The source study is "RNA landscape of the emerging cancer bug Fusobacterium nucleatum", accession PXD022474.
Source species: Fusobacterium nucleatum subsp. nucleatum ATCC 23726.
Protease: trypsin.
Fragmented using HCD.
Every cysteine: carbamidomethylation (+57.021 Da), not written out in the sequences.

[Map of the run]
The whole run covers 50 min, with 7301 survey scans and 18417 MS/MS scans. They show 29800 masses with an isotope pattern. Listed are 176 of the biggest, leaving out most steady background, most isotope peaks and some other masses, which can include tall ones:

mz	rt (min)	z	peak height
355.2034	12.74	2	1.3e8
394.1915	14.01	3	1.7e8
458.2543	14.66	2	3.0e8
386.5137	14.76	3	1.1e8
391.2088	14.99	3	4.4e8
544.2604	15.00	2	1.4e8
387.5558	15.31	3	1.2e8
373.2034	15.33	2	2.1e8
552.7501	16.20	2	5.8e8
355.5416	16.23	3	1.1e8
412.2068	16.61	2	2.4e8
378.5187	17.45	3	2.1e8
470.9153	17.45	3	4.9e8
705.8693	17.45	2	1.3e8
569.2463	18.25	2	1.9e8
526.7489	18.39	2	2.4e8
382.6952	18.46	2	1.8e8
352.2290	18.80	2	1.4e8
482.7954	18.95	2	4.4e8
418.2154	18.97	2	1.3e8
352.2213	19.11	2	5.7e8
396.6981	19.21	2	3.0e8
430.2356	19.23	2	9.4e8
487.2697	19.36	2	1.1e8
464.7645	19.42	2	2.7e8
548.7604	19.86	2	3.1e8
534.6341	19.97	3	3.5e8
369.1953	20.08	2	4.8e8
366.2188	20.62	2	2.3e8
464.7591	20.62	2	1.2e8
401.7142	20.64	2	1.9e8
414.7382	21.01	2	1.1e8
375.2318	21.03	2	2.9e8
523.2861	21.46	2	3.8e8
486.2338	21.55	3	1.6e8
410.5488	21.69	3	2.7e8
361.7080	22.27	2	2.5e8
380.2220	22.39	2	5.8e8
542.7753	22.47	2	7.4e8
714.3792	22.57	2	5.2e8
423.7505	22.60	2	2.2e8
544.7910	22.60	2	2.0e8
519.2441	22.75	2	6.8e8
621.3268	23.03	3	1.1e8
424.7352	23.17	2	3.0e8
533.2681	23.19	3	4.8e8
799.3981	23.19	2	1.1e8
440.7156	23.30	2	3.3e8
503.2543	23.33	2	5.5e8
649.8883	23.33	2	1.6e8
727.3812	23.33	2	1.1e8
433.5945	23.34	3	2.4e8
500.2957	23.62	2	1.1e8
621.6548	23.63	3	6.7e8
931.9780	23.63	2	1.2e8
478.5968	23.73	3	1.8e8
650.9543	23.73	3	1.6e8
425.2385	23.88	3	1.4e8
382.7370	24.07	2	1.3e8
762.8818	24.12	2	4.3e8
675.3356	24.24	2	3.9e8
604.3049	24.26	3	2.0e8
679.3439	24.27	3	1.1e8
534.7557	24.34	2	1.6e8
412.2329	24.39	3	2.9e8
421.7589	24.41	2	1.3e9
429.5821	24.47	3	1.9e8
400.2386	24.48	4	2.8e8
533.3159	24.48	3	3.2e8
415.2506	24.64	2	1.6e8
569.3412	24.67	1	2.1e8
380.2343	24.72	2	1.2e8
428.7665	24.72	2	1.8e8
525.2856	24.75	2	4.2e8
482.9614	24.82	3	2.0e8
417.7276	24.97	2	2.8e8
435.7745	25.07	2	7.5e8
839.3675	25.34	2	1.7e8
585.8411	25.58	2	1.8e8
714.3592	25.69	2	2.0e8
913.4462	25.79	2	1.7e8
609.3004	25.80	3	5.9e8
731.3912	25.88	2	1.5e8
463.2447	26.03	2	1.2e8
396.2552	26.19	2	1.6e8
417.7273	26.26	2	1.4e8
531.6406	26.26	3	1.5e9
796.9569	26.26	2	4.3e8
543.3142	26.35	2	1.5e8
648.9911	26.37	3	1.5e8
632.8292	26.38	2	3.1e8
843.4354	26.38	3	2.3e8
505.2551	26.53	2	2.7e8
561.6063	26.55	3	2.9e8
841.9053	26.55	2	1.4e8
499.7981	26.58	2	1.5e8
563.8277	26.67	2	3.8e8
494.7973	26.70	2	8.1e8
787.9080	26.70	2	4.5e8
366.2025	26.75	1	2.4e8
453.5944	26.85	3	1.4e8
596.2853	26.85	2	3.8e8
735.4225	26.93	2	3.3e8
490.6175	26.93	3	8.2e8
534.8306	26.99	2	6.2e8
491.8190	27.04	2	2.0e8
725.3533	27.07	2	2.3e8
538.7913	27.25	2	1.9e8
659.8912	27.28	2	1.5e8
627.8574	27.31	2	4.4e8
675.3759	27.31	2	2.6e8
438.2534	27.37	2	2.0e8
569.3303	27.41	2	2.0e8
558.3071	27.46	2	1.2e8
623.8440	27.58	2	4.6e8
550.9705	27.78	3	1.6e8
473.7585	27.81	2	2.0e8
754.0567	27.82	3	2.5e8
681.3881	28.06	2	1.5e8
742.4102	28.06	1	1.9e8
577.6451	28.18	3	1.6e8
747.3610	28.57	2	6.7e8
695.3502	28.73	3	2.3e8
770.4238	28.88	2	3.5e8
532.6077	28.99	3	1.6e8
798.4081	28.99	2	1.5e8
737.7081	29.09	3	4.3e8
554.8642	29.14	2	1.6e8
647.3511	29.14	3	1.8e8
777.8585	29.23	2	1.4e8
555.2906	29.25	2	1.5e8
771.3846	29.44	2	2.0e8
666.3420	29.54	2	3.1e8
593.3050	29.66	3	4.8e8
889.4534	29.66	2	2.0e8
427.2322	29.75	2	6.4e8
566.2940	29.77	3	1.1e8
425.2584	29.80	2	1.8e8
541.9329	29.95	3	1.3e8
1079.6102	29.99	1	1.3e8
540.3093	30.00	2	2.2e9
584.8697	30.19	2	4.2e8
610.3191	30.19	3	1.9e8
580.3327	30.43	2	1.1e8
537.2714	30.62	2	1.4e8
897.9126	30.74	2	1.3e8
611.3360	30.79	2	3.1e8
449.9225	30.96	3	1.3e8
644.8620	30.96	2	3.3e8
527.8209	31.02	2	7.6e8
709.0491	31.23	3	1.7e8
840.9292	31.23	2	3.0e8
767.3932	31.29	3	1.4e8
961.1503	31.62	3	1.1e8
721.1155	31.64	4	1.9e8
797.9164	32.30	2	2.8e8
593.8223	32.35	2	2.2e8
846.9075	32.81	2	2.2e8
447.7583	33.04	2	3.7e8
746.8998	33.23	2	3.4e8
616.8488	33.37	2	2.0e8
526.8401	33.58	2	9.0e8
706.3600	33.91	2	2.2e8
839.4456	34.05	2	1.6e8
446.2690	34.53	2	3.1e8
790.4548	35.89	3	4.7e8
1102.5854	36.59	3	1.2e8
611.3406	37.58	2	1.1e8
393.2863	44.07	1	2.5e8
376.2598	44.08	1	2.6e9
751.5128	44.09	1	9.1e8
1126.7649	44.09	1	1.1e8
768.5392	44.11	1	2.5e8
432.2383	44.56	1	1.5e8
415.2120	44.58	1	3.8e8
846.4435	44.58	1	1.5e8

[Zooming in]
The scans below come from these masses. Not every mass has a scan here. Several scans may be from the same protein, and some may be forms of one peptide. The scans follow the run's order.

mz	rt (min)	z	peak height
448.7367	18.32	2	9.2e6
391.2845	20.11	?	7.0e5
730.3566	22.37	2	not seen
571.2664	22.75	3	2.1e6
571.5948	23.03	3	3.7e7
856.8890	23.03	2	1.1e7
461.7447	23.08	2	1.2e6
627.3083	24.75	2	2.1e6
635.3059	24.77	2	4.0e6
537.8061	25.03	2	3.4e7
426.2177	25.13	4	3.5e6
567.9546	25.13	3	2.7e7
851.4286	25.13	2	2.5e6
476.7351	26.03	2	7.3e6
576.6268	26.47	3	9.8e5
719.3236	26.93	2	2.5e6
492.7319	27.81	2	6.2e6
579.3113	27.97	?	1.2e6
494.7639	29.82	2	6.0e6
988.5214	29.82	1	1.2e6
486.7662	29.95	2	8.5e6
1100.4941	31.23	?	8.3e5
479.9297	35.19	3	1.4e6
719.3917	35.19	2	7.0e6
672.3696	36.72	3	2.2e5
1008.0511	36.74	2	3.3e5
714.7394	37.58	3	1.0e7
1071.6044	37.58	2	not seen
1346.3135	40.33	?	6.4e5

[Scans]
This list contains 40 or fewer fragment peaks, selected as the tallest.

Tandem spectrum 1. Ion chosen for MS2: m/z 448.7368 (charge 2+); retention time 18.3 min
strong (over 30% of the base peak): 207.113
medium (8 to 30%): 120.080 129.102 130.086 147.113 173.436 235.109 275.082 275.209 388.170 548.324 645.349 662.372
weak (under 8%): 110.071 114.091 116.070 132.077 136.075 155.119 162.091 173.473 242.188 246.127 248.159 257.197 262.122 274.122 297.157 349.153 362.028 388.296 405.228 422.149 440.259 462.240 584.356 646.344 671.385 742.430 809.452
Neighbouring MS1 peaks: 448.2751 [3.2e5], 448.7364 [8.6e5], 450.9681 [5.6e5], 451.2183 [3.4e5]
Peptide: SFNCLKK (0.99)
Assignments:
120.080 → immonium F
129.102 → y1-H2O
130.086 → y1-NH3
147.113 → y1
207.113 → a2
235.109 → b2
242.188 → int. LK
246.127 → int. CL-CO
257.197 → y2-H2O
262.122 → int. FN
274.122 → int. CL
275.082 → int. NC
275.209 → y2
349.153 → b3
388.170 → int. NCL
388.296 → y3
405.228 → y6 2+
422.149 → int. FNC
548.324 → y4
645.349 → y5-NH3
662.372 → y5
809.452 → y6

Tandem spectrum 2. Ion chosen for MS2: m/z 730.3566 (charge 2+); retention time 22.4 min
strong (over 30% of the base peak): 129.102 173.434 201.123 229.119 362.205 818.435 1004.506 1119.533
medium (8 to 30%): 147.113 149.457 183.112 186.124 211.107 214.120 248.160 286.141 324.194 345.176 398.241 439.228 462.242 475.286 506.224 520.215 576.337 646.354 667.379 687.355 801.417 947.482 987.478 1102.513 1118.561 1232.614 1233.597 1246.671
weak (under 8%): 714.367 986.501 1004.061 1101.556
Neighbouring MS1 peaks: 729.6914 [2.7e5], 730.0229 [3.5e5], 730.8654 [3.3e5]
Peptide: unknown
Several fragments fit a peptide of similar m/z: EVLDGENQTLNTK (2+, m/z 730.87): y1 147.113, b2 229.119, y2 248.160, y3 362.205, y4 475.286, y5 576.337, y7 818.435, y8 947.482, y9 1004.506, y10 1119.533, y11 1232.614

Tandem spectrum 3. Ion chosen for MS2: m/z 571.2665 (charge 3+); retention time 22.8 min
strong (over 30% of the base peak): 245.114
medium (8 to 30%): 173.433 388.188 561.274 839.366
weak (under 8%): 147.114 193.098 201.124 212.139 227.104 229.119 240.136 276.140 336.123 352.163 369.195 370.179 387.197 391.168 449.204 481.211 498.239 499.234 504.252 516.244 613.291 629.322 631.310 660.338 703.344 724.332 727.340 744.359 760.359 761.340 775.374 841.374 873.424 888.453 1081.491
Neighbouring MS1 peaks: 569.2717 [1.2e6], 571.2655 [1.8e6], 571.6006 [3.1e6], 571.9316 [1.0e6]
Peptide: M[Oxidation]KDLGYDLEKNGSPE (0.99)
Assignments:
201.124 → int. DL-CO
212.139 → b2-CH4SO
227.104 → y2-H2O
229.119 → int. DL
245.114 → y2
276.140 → b2
336.123 → int. GYD
391.168 → b3
449.204 → int. DLGY
504.252 → b4
561.274 → b5
613.291 → y6-H2O
631.310 → y6
660.338 → b6-CH4SO
724.332 → b6
760.359 → y7
839.366 → b7
873.424 → y8
888.453 → b8-CH4SO
1081.491 → b9

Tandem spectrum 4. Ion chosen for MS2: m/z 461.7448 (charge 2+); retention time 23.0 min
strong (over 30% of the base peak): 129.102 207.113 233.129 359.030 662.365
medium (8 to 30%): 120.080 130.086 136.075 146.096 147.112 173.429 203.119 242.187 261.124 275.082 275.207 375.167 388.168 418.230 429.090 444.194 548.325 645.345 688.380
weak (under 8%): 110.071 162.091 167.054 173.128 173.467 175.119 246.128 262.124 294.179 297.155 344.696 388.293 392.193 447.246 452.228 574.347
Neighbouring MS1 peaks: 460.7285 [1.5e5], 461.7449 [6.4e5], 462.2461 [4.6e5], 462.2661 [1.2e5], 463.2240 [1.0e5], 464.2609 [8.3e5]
Relative to scan 1, this peptide measures about 26.02 Da heavier. The peaks in common include that scan's y1, y2, y3, y4 and y5. Shifted by that mass: that scan's b2 to 261.124, b3 to 375.167.
Peptide: [Delta:H(2)C(2)]-SFNCLKK (0.80)
Assignments:
120.080 → immonium F
129.102 → y1-H2O
130.086 → y1-NH3
147.112 → y1
233.129 → a2
242.187 → int. LK
261.124 → b2
275.082 → int. NC
275.207 → y2
375.167 → b3
388.168 → int. NCL
388.293 → y3
548.325 → y4
645.345 → y5-NH3
662.365 → y5

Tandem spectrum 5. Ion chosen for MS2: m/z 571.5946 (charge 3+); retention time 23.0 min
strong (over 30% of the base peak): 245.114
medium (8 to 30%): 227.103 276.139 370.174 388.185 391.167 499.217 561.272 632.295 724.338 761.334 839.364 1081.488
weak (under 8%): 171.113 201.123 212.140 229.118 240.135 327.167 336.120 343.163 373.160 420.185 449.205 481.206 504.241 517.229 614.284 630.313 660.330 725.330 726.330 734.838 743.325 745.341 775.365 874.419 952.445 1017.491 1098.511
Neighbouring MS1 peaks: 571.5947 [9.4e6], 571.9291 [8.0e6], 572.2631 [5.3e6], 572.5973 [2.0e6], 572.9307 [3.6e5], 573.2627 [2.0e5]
Relative to scan 3, the neutral mass is about 0.98 Da heavier. Shared peaks include scan 3's b2, b3, b5, b6, b7, b9 and y2. Moved by the same mass: that scan's y6 to 632.295, y7 to 761.334, y8 to 874.419.
Peptide: M[Oxidation]KDLGYDLEKN[Deamidated]GSPE (0.95)
Assignments:
171.113 → int. LG
201.123 → int. DL-CO
212.140 → b2-CH4SO
227.103 → y2-H2O
229.118 → int. DL
245.114 → y2
276.139 → b2
327.167 → b3-CH4SO
336.120 → int. GYD
388.185 → int. KN[Deamidated]GS
391.167 → b3
420.185 → b7 2+
449.205 → int. DLGY
561.272 → b5
614.284 → y6-H2O
632.295 → y6
724.338 → b6
726.330 → b13-NH3 2+
734.838 → b13 2+
743.325 → y7-H2O
761.334 → y7
775.365 → b7-CH4SO
839.364 → b7
874.419 → y8
952.445 → b8
1017.491 → b9-CH4SO
1081.488 → b9

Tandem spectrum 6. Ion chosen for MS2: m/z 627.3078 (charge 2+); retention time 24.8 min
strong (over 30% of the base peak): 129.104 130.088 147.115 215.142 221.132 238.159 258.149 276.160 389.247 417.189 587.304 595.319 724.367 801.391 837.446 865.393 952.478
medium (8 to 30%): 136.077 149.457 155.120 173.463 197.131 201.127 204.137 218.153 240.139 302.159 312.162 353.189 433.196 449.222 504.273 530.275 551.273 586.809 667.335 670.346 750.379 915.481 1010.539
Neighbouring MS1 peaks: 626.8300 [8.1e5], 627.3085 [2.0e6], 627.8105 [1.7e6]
Peptide: [Delta:H(2)C(2)]-M[Oxidation]KDLGYDLEK (0.90)
Assignments:
129.104 → y1-H2O
130.088 → y1-NH3
136.077 → immonium Y
147.115 → y1
238.159 → b2-CH4SO
258.149 → y2-H2O
276.160 → y2
302.159 → b2
353.189 → b3-CH4SO
389.247 → y3
417.189 → b3
433.196 → b7 2+
504.273 → y4
530.275 → b4
587.304 → b5
595.319 → prec-CH4SO 2+
667.335 → y5
724.367 → y6
801.391 → b7-CH4SO
837.446 → y7
865.393 → b7
952.478 → y8

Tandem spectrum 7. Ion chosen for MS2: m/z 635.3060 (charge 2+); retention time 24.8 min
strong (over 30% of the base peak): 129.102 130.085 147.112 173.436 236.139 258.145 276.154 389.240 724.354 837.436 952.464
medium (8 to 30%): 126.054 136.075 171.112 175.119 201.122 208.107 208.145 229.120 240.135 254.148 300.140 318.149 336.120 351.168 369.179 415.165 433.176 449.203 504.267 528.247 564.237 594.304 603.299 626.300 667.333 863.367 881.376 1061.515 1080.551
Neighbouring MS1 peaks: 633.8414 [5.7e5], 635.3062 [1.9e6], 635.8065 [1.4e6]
Relative to scan 6, this peptide measures about 16.00 Da heavier. Shared peaks include that scan's y1, y2, y3, y4, y5, y6, y7 and y8. Moved by the same mass: scan 6's b2 to 318.149, b3 to 433.176, b7 to 881.376.
Peptide: [Acetyl]-M[Oxidation]KDLGYDLEK (0.90)
Assignments:
129.102 → y1-H2O
130.085 → y1-NH3
136.075 → immonium Y
147.112 → y1
171.112 → int. LG
201.122 → int. DL-CO
229.120 → int. DL
254.148 → b2-CH4SO
258.145 → y2-H2O
276.154 → y2
300.140 → b2-H2O
318.149 → b2
336.120 → int. GYD
369.179 → b3-CH4SO
389.240 → y3
415.165 → b3-H2O
433.176 → b3
449.203 → int. DLGY
504.267 → y4
528.247 → b4-H2O
626.300 → prec-H2O 2+
667.333 → y5
724.354 → y6
837.436 → y7
863.367 → b7-H2O
881.376 → b7
952.464 → y8
1080.551 → y9

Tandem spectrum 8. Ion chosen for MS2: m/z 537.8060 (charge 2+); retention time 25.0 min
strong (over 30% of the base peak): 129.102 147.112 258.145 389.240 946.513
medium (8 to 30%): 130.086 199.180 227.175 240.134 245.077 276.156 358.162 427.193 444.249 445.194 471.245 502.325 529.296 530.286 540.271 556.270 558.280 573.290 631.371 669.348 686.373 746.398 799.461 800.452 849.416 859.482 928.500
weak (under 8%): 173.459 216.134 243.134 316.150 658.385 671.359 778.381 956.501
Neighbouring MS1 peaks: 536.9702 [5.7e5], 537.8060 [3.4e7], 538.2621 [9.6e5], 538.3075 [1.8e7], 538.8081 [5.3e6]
Peptide: KSLDEILEK (0.99)
Assignments:
129.102 → y1-H2O
130.086 → y1-NH3
147.112 → y1
199.180 → int. IL-CO
216.134 → b2
227.175 → int. IL
243.134 → int. EI
245.077 → int. DE
258.145 → y2-H2O
276.156 → y2
316.150 → int. SLD
358.162 → int. LDE
389.240 → y3
444.249 → b4
445.194 → int. SLDE
471.245 → int. LDEI
502.325 → y4
529.296 → prec-NH3 2+
556.270 → b5-NH3
573.290 → b5
631.371 → y5
669.348 → b6-NH3
686.373 → b6
746.398 → y6
799.461 → b7
859.482 → y7
928.500 → b8
946.513 → y8

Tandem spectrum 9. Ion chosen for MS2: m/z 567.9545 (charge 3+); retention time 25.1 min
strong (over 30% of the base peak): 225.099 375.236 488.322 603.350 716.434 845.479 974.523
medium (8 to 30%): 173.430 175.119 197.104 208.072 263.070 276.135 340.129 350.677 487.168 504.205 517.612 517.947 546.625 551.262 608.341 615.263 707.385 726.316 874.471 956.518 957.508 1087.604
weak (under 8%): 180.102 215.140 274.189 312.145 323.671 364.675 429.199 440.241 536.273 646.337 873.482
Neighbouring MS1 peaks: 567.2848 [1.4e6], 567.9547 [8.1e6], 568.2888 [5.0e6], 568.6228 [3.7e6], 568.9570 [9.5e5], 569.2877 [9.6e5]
Peptide: SHDM[Oxidation]KIEELDLTVR (0.99)
Assignments:
175.119 → y1
197.104 → a2
215.140 → int. LT
225.099 → b2
263.070 → int. DM[Oxidation]
274.189 → y2
340.129 → b3
364.675 → b6 2+
375.236 → y3
429.199 → b7 2+
487.168 → b4
488.322 → y4
546.625 → prec-CH4SO 3+
551.262 → b5-CH4SO
603.350 → y5
615.263 → b5
716.434 → y6
845.479 → y7
956.518 → y8-H2O
957.508 → y8-NH3
974.523 → y8
1087.604 → y9

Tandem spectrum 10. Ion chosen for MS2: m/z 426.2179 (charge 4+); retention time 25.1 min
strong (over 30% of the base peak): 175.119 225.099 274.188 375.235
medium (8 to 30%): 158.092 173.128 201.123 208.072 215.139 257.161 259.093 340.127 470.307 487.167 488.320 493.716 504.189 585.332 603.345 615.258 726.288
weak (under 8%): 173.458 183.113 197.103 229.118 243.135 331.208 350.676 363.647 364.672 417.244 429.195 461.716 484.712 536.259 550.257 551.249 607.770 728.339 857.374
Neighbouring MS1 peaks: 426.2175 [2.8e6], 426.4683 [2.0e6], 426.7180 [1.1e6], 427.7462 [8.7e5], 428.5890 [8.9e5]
The same neutral mass as scan 9, in a different charge state and at about the same time. Shared peaks include scan 9's b5, b6 2+, b7 2+, y1, y2, y3, y4 and y5.
Peptide: SHDM[Oxidation]KIEELDLTVR (0.99)
Assignments:
158.092 → y1-NH3
173.128 → int. TV-CO
175.119 → y1
183.113 → int. TV-H2O
197.103 → a2
201.123 → int. TV
215.139 → int. LT
225.099 → b2
229.118 → int. LD
243.135 → int. IE
257.161 → y2-NH3
259.093 → int. EE
274.188 → y2
340.127 → b3
364.672 → b6 2+
375.235 → y3
429.195 → b7 2+
470.307 → y4-H2O
484.712 → b8-H2O 2+
487.167 → b4
488.320 → y4
493.716 → b8 2+
550.257 → b9 2+
585.332 → y5-H2O
603.345 → y5
607.770 → b10 2+
615.258 → b5
728.339 → b6
857.374 → b7

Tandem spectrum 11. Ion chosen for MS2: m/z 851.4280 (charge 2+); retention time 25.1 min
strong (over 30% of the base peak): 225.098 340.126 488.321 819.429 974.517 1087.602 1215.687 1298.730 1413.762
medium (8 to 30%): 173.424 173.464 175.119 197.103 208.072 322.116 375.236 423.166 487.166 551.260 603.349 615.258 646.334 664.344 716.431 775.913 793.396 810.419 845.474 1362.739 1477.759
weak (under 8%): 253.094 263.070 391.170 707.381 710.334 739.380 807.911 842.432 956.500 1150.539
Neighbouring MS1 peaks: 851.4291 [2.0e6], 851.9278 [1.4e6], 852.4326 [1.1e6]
The same neutral mass as scan 9, at another charge and at about the same time. The peaks in common include that scan's y1, y3, y4, y5, y6, y7, y8 and y9.
Peptide: SHDM[Oxidation]KIEELDLTVR (0.99)
Assignments:
175.119 → y1
197.103 → a2
225.098 → b2
253.094 → int. HD
263.070 → int. DM[Oxidation]
322.116 → b3-H2O
340.126 → b3
375.236 → y3
423.166 → b4-CH4SO
487.166 → b4
488.321 → y4
551.260 → b5-CH4SO
603.349 → y5
615.258 → b5
664.344 → b6-CH4SO
707.381 → y12-CH4SO 2+
710.334 → b6-H2O
716.431 → y6
739.380 → y12 2+
775.913 → y13-CH4SO 2+
807.911 → y13 2+
819.429 → prec-CH4SO 2+
842.432 → prec-H2O 2+
845.474 → y7
956.500 → y8-H2O
974.517 → y8
1087.602 → y9
1150.539 → b10-CH4SO
1215.687 → y10
1298.730 → y11-CH4SO
1362.739 → y11
1413.762 → y12-CH4SO
1477.759 → y12

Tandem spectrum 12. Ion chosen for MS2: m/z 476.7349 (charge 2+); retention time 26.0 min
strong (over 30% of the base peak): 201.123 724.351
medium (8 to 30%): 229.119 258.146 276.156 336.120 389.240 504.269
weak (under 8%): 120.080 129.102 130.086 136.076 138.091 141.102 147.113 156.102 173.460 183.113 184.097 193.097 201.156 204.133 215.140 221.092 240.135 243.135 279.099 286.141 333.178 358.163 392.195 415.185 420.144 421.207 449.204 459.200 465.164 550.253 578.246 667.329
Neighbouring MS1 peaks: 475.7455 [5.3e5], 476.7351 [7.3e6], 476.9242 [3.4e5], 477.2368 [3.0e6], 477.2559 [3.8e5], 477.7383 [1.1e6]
Against scan 6, this peptide measures about 301.15 Da lighter. Shared peaks include scan 6's y1, y2, y3, y4, y5 and y6.
Peptide: DLGYDLEK (0.99)
Assignments:
129.102 → y1-H2O
130.086 → y1-NH3
136.076 → immonium Y
147.113 → y1
193.097 → int. GY-CO
201.123 → a2
215.140 → int. LE-CO
221.092 → int. GY
229.119 → b2
243.135 → int. LE
258.146 → a3
276.156 → y2
279.099 → int. YD
286.141 → b3
336.120 → int. GYD
358.163 → int. DLE
389.240 → y3
421.207 → a4
449.204 → b4
504.269 → y4
667.329 → y5
724.351 → y6

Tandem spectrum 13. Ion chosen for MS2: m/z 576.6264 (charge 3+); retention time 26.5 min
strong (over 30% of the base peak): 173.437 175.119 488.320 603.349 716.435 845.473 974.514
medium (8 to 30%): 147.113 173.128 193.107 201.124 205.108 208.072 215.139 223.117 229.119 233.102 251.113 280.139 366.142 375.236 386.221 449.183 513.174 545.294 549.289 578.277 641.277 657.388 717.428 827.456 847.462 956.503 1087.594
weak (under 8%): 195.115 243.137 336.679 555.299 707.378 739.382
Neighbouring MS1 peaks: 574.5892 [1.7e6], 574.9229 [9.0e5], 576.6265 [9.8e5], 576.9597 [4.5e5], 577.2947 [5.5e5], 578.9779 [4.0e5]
Against scan 10, this peptide measures about 26.01 Da heavier. Shared peaks include that scan's y1, y3, y4 and y5. Shifted by that mass: scan 10's b2 to 251.113, b3 to 366.142, b4 to 513.174, b5 to 641.277.
Peptide: [Delta:H(2)C(2)]-SHDM[Oxidation]KIEELDLTVR (0.90)
Assignments:
173.128 → int. TV-CO
175.119 → y1
201.124 → int. TV
215.139 → int. LT
223.117 → a2
229.119 → int. LD
233.102 → b2-H2O
251.113 → b2
366.142 → b3
375.236 → y3
488.320 → y4
513.174 → b4
603.349 → y5
641.277 → b5
707.378 → y12-CH4SO 2+
716.435 → y6
739.382 → y12 2+
827.456 → y7-H2O
845.473 → y7
956.503 → y8-H2O
974.514 → y8
1087.594 → y9

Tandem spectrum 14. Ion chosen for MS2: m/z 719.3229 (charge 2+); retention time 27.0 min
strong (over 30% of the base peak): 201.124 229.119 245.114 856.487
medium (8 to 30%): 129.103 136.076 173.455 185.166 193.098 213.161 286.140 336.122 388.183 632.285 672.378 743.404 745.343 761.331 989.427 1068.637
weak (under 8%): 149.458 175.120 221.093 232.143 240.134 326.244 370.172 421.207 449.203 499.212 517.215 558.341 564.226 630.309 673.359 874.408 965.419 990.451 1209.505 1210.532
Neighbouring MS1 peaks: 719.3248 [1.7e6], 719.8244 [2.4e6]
Compared with scan 5, the neutral mass is about 275.13 Da lighter. The peaks in common include that scan's y2, y6, y7 and y8. Shifted by that mass: scan 5's b5 to 286.140 (b3 here), b6 to 449.203 (b4 here), b7 to 564.226 (b5 here).
Peptide: DLGYDLEKN[Deamidated]GSPE (0.95)
Assignments:
136.076 → immonium Y
193.098 → int. GY-CO
201.124 → a2
221.093 → int. GY
229.119 → b2
245.114 → y2
286.140 → b3
388.183 → int. KN[Deamidated]GS
421.207 → a4
449.203 → b4
564.226 → b5
632.285 → y6
761.331 → y7
874.408 → y8
989.427 → y9
1209.505 → y11

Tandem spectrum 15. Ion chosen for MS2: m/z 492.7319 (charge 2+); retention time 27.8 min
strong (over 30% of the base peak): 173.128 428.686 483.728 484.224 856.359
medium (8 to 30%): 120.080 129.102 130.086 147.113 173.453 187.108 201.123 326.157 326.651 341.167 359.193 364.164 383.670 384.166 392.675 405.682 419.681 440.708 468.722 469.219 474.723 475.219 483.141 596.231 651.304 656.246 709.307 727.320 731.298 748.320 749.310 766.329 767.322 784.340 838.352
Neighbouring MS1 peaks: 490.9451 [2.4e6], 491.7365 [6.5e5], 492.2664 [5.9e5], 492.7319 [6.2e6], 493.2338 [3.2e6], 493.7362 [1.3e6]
Relative to scan 8, the neutral mass is about 90.15 Da lighter. The peaks in common include scan 8's y1. Shifted by that mass: that scan's b5 to 483.141 (b4 here), b7 to 709.307 (b6 here), b8 to 838.352 (b7 here).
Peptide: SLDEILEK with a calcium ion in place of two protons (+37.947 Da); the site is not settled (0.90)
Assignments:
129.102 → y1-H2O
130.086 → y1-NH3
147.113 → y1
173.128 → a2
201.123 → b2
326.157 → y5-H2O 2+
326.651 → y5-NH3 2+
383.670 → y6-H2O 2+
392.675 → y6 2+
483.141 → b4
483.728 → prec-H2O 2+
484.224 → prec-NH3 2+
651.304 → y5-H2O
709.307 → b6
766.329 → y6-H2O
767.322 → y6-NH3
784.340 → y6
838.352 → b7

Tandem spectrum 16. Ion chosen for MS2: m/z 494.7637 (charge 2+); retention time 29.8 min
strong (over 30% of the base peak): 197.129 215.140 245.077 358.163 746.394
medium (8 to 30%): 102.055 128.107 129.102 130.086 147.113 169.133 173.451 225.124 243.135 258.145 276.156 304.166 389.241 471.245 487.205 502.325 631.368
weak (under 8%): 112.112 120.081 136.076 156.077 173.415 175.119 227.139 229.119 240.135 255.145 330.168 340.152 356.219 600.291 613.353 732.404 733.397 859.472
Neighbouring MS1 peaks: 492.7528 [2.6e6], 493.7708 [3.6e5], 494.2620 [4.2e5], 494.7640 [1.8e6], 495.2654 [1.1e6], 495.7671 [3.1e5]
Against scan 8, the neutral mass is about 86.08 Da lighter. The peaks in common include that scan's y1, y2, y3, y4, y5, y6 and y7. Moved by the same mass: scan 8's b4 to 358.163 (b3 here), b5 to 487.205 (b4 here), b6 to 600.291 (b5 here).
Peptide: [Acetyl]-SLDEILEK (0.90)
Assignments:
102.055 → a1
129.102 → y1-H2O
130.086 → y1-NH3
147.113 → y1
215.140 → a2
225.124 → b2-H2O
229.119 → int. LD
243.135 → b2
245.077 → int. DE
258.145 → y2-H2O
276.156 → y2
330.168 → a3
340.152 → b3-H2O
356.219 → int. EIL
358.163 → b3
389.241 → y3
471.245 → int. LDEI
487.205 → b4
502.325 → y4
600.291 → b5
613.353 → y5-H2O
631.368 → y5
746.394 → y6
859.472 → y7

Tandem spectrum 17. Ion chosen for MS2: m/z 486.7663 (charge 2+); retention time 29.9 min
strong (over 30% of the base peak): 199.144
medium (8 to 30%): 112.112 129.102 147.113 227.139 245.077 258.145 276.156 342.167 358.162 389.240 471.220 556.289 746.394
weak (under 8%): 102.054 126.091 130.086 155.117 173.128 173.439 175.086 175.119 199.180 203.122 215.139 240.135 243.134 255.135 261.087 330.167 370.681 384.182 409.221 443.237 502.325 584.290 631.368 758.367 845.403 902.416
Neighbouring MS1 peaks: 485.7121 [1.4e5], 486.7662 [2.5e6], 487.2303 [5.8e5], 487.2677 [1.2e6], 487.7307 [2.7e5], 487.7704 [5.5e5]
Relative to scan 16, the neutral mass is about 15.99 Da lighter. The peaks in common include scan 16's y1, y2, y3, y4, y5 and y6. Moved by the same mass: scan 16's b2 to 227.139, b3 to 342.167, b5 to 584.290.
Peptide: [Delta:H(2)C(2)]-SLDEILEK (0.85)
Assignments:
102.054 → immonium E
129.102 → y1-H2O
130.086 → y1-NH3
147.113 → y1
199.144 → a2
215.139 → int. EI-CO
227.139 → b2
243.134 → int. EI
245.077 → int. DE
258.145 → y2-H2O
276.156 → y2
342.167 → b3
358.162 → int. LDE
389.240 → y3
502.325 → y4
584.290 → b5
631.368 → y5
746.394 → y6

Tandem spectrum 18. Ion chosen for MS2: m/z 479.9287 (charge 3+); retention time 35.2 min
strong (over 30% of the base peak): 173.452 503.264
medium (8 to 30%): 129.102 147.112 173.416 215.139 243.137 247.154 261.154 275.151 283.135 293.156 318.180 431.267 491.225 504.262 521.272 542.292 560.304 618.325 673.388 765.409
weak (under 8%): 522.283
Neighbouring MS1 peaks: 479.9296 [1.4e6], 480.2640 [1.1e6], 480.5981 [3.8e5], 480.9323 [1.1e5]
Peptide: [Acetyl]-LHLDPFLEIGNK (0.85)
Assignments:
129.102 → y1-H2O
147.112 → y1
261.154 → y2
275.151 → b2-H2O
293.156 → b2
318.180 → y3
431.267 → y4
503.264 → b4-H2O
504.262 → b8 2+
521.272 → b4
542.292 → y5-H2O
560.304 → y5
618.325 → b5
673.388 → y6

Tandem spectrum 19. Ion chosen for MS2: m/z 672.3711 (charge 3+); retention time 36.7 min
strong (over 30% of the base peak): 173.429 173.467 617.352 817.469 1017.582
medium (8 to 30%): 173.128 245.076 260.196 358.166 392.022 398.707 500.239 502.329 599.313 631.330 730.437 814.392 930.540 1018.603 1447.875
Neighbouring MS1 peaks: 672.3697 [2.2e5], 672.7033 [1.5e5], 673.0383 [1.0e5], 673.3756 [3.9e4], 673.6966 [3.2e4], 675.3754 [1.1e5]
Peptide: AGIEEVSQLASLSLN[Deamidated]ELLK (0.98)
Assignments:
245.076 → int. N[Deamidated]E
260.196 → y2
500.239 → b5
502.329 → y4
599.313 → b6
617.352 → y5
730.437 → y6
814.392 → b8
817.469 → y7
930.540 → y8
1017.582 → y9

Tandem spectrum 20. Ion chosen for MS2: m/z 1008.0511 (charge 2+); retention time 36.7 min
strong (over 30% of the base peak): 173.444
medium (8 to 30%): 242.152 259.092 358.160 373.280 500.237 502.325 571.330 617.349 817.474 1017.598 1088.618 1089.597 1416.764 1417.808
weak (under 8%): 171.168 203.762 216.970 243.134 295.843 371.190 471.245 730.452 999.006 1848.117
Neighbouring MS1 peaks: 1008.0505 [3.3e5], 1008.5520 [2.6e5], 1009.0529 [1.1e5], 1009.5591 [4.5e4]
Same neutral mass as scan 19, in a different charge state and at about the same time. Recurring here: that scan's b5, y4, y5, y7 and y9.
Peptide: AGIEEVSQLASLSLN[Deamidated]ELLK (0.99)
Assignments:
242.152 → b3
358.160 → int. EEV
371.190 → b4
373.280 → y3
471.245 → int. IEEV
500.237 → b5
502.325 → y4
617.349 → y5
817.474 → y7
1017.598 → y9
1088.618 → y10

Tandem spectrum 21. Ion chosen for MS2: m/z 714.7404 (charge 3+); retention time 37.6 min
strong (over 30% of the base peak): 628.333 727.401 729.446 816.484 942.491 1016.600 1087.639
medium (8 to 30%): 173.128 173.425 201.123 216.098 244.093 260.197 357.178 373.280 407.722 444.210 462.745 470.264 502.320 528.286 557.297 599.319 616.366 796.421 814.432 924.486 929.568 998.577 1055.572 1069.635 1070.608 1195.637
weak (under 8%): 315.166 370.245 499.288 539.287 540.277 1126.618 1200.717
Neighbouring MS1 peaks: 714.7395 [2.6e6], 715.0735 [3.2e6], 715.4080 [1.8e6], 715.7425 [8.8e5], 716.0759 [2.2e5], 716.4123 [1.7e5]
Peptide: KAGIEEVSQLASLSLNELLK (0.99)
Assignments:
173.128 → int. SL-CO
201.123 → int. SL
216.098 → int. SQ
244.093 → int. NE
260.197 → y2
315.166 → int. VSQ
357.178 → int. LNE
370.245 → b4
373.280 → y3
407.722 → b8 2+
444.210 → int. EVSQ
462.745 → b9-H2O 2+
470.264 → int. LNEL
499.288 → b5
502.320 → y4
528.286 → b10 2+
616.366 → y5
628.333 → b6
727.401 → b7
729.446 → y6
796.421 → b8-H2O
814.432 → b8
816.484 → y7
924.486 → b9-H2O
929.568 → y8
942.491 → b9
1016.600 → y9
1055.572 → b10
1069.635 → y10-H2O
1070.608 → y10-NH3
1087.639 → y10
1126.618 → b11
1195.637 → b12-H2O
1200.717 → y11

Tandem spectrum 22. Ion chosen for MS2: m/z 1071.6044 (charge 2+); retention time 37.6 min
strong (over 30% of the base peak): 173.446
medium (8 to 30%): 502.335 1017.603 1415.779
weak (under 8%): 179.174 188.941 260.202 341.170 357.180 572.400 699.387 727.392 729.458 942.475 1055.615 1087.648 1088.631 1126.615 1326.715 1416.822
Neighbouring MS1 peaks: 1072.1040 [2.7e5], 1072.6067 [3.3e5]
Same neutral mass as scan 21, in a different charge state and at about the same time. Recurring here: that scan's b7, b9, b11, y2, y6 and y10.
Peptide: KAGIEEVSQLASLSLNELLK (0.90)
Assignments:
260.202 → y2
727.392 → b7
729.458 → y6
942.475 → b9
1087.648 → y10
1126.615 → b11
1326.715 → b13

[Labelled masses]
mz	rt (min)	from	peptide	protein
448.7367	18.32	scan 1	SFNCLKK	rpoA
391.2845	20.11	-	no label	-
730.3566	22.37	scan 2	no label	-
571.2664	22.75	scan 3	M[Oxidation]KDLGYDLEKNGSPE	rpoA
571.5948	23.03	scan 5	M[Oxidation]KDLGYDLEKN[Deamidated]GSPE	rpoA
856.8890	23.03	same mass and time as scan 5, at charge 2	M[Oxidation]KDLGYDLEKN[Deamidated]GSPE	rpoA
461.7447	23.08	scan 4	[Delta:H(2)C(2)]-SFNCLKK (uncertain)	rpoA, if the peptide is right
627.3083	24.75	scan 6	[Delta:H(2)C(2)]-M[Oxidation]KDLGYDLEK	rpoA
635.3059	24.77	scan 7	[Acetyl]-M[Oxidation]KDLGYDLEK	rpoA
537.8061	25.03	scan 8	KSLDEILEK	rpoA
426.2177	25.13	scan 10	SHDM[Oxidation]KIEELDLTVR	rpoA
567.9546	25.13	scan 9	SHDM[Oxidation]KIEELDLTVR	rpoA
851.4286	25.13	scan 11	SHDM[Oxidation]KIEELDLTVR	rpoA
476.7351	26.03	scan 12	DLGYDLEK	rpoA
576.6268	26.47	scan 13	[Delta:H(2)C(2)]-SHDM[Oxidation]KIEELDLTVR	rpoA
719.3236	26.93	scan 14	DLGYDLEKN[Deamidated]GSPE	rpoA
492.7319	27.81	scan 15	SLDEILEK + a calcium ion in place of two protons (+37.947 Da) (site open)	rpoA
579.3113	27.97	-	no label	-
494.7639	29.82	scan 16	[Acetyl]-SLDEILEK	rpoA
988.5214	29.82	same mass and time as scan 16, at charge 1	[Acetyl]-SLDEILEK	rpoA
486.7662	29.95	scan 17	[Delta:H(2)C(2)]-SLDEILEK	rpoA
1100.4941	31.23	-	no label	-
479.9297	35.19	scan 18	[Acetyl]-LHLDPFLEIGNK	rpoA
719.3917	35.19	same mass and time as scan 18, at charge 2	[Acetyl]-LHLDPFLEIGNK	rpoA
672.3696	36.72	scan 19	AGIEEVSQLASLSLN[Deamidated]ELLK	rpoA
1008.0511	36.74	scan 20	AGIEEVSQLASLSLN[Deamidated]ELLK	rpoA
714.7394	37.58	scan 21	KAGIEEVSQLASLSLNELLK	rpoA
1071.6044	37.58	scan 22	KAGIEEVSQLASLSLNELLK	rpoA
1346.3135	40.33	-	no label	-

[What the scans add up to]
- Scans 1, 3, 5, 6, 7, 8, 9, 10, 11, 12, 13, 14, 15, 16, 17, 18, 19, 20, 21 and 22: 11 peptides of DNA-directed RNA polymerase subunit alpha (rpoA, Q8RE44). These scans cover residues 221-232, 257-296 and 303-326 of its 326 residues. Scan 4 may belong here too.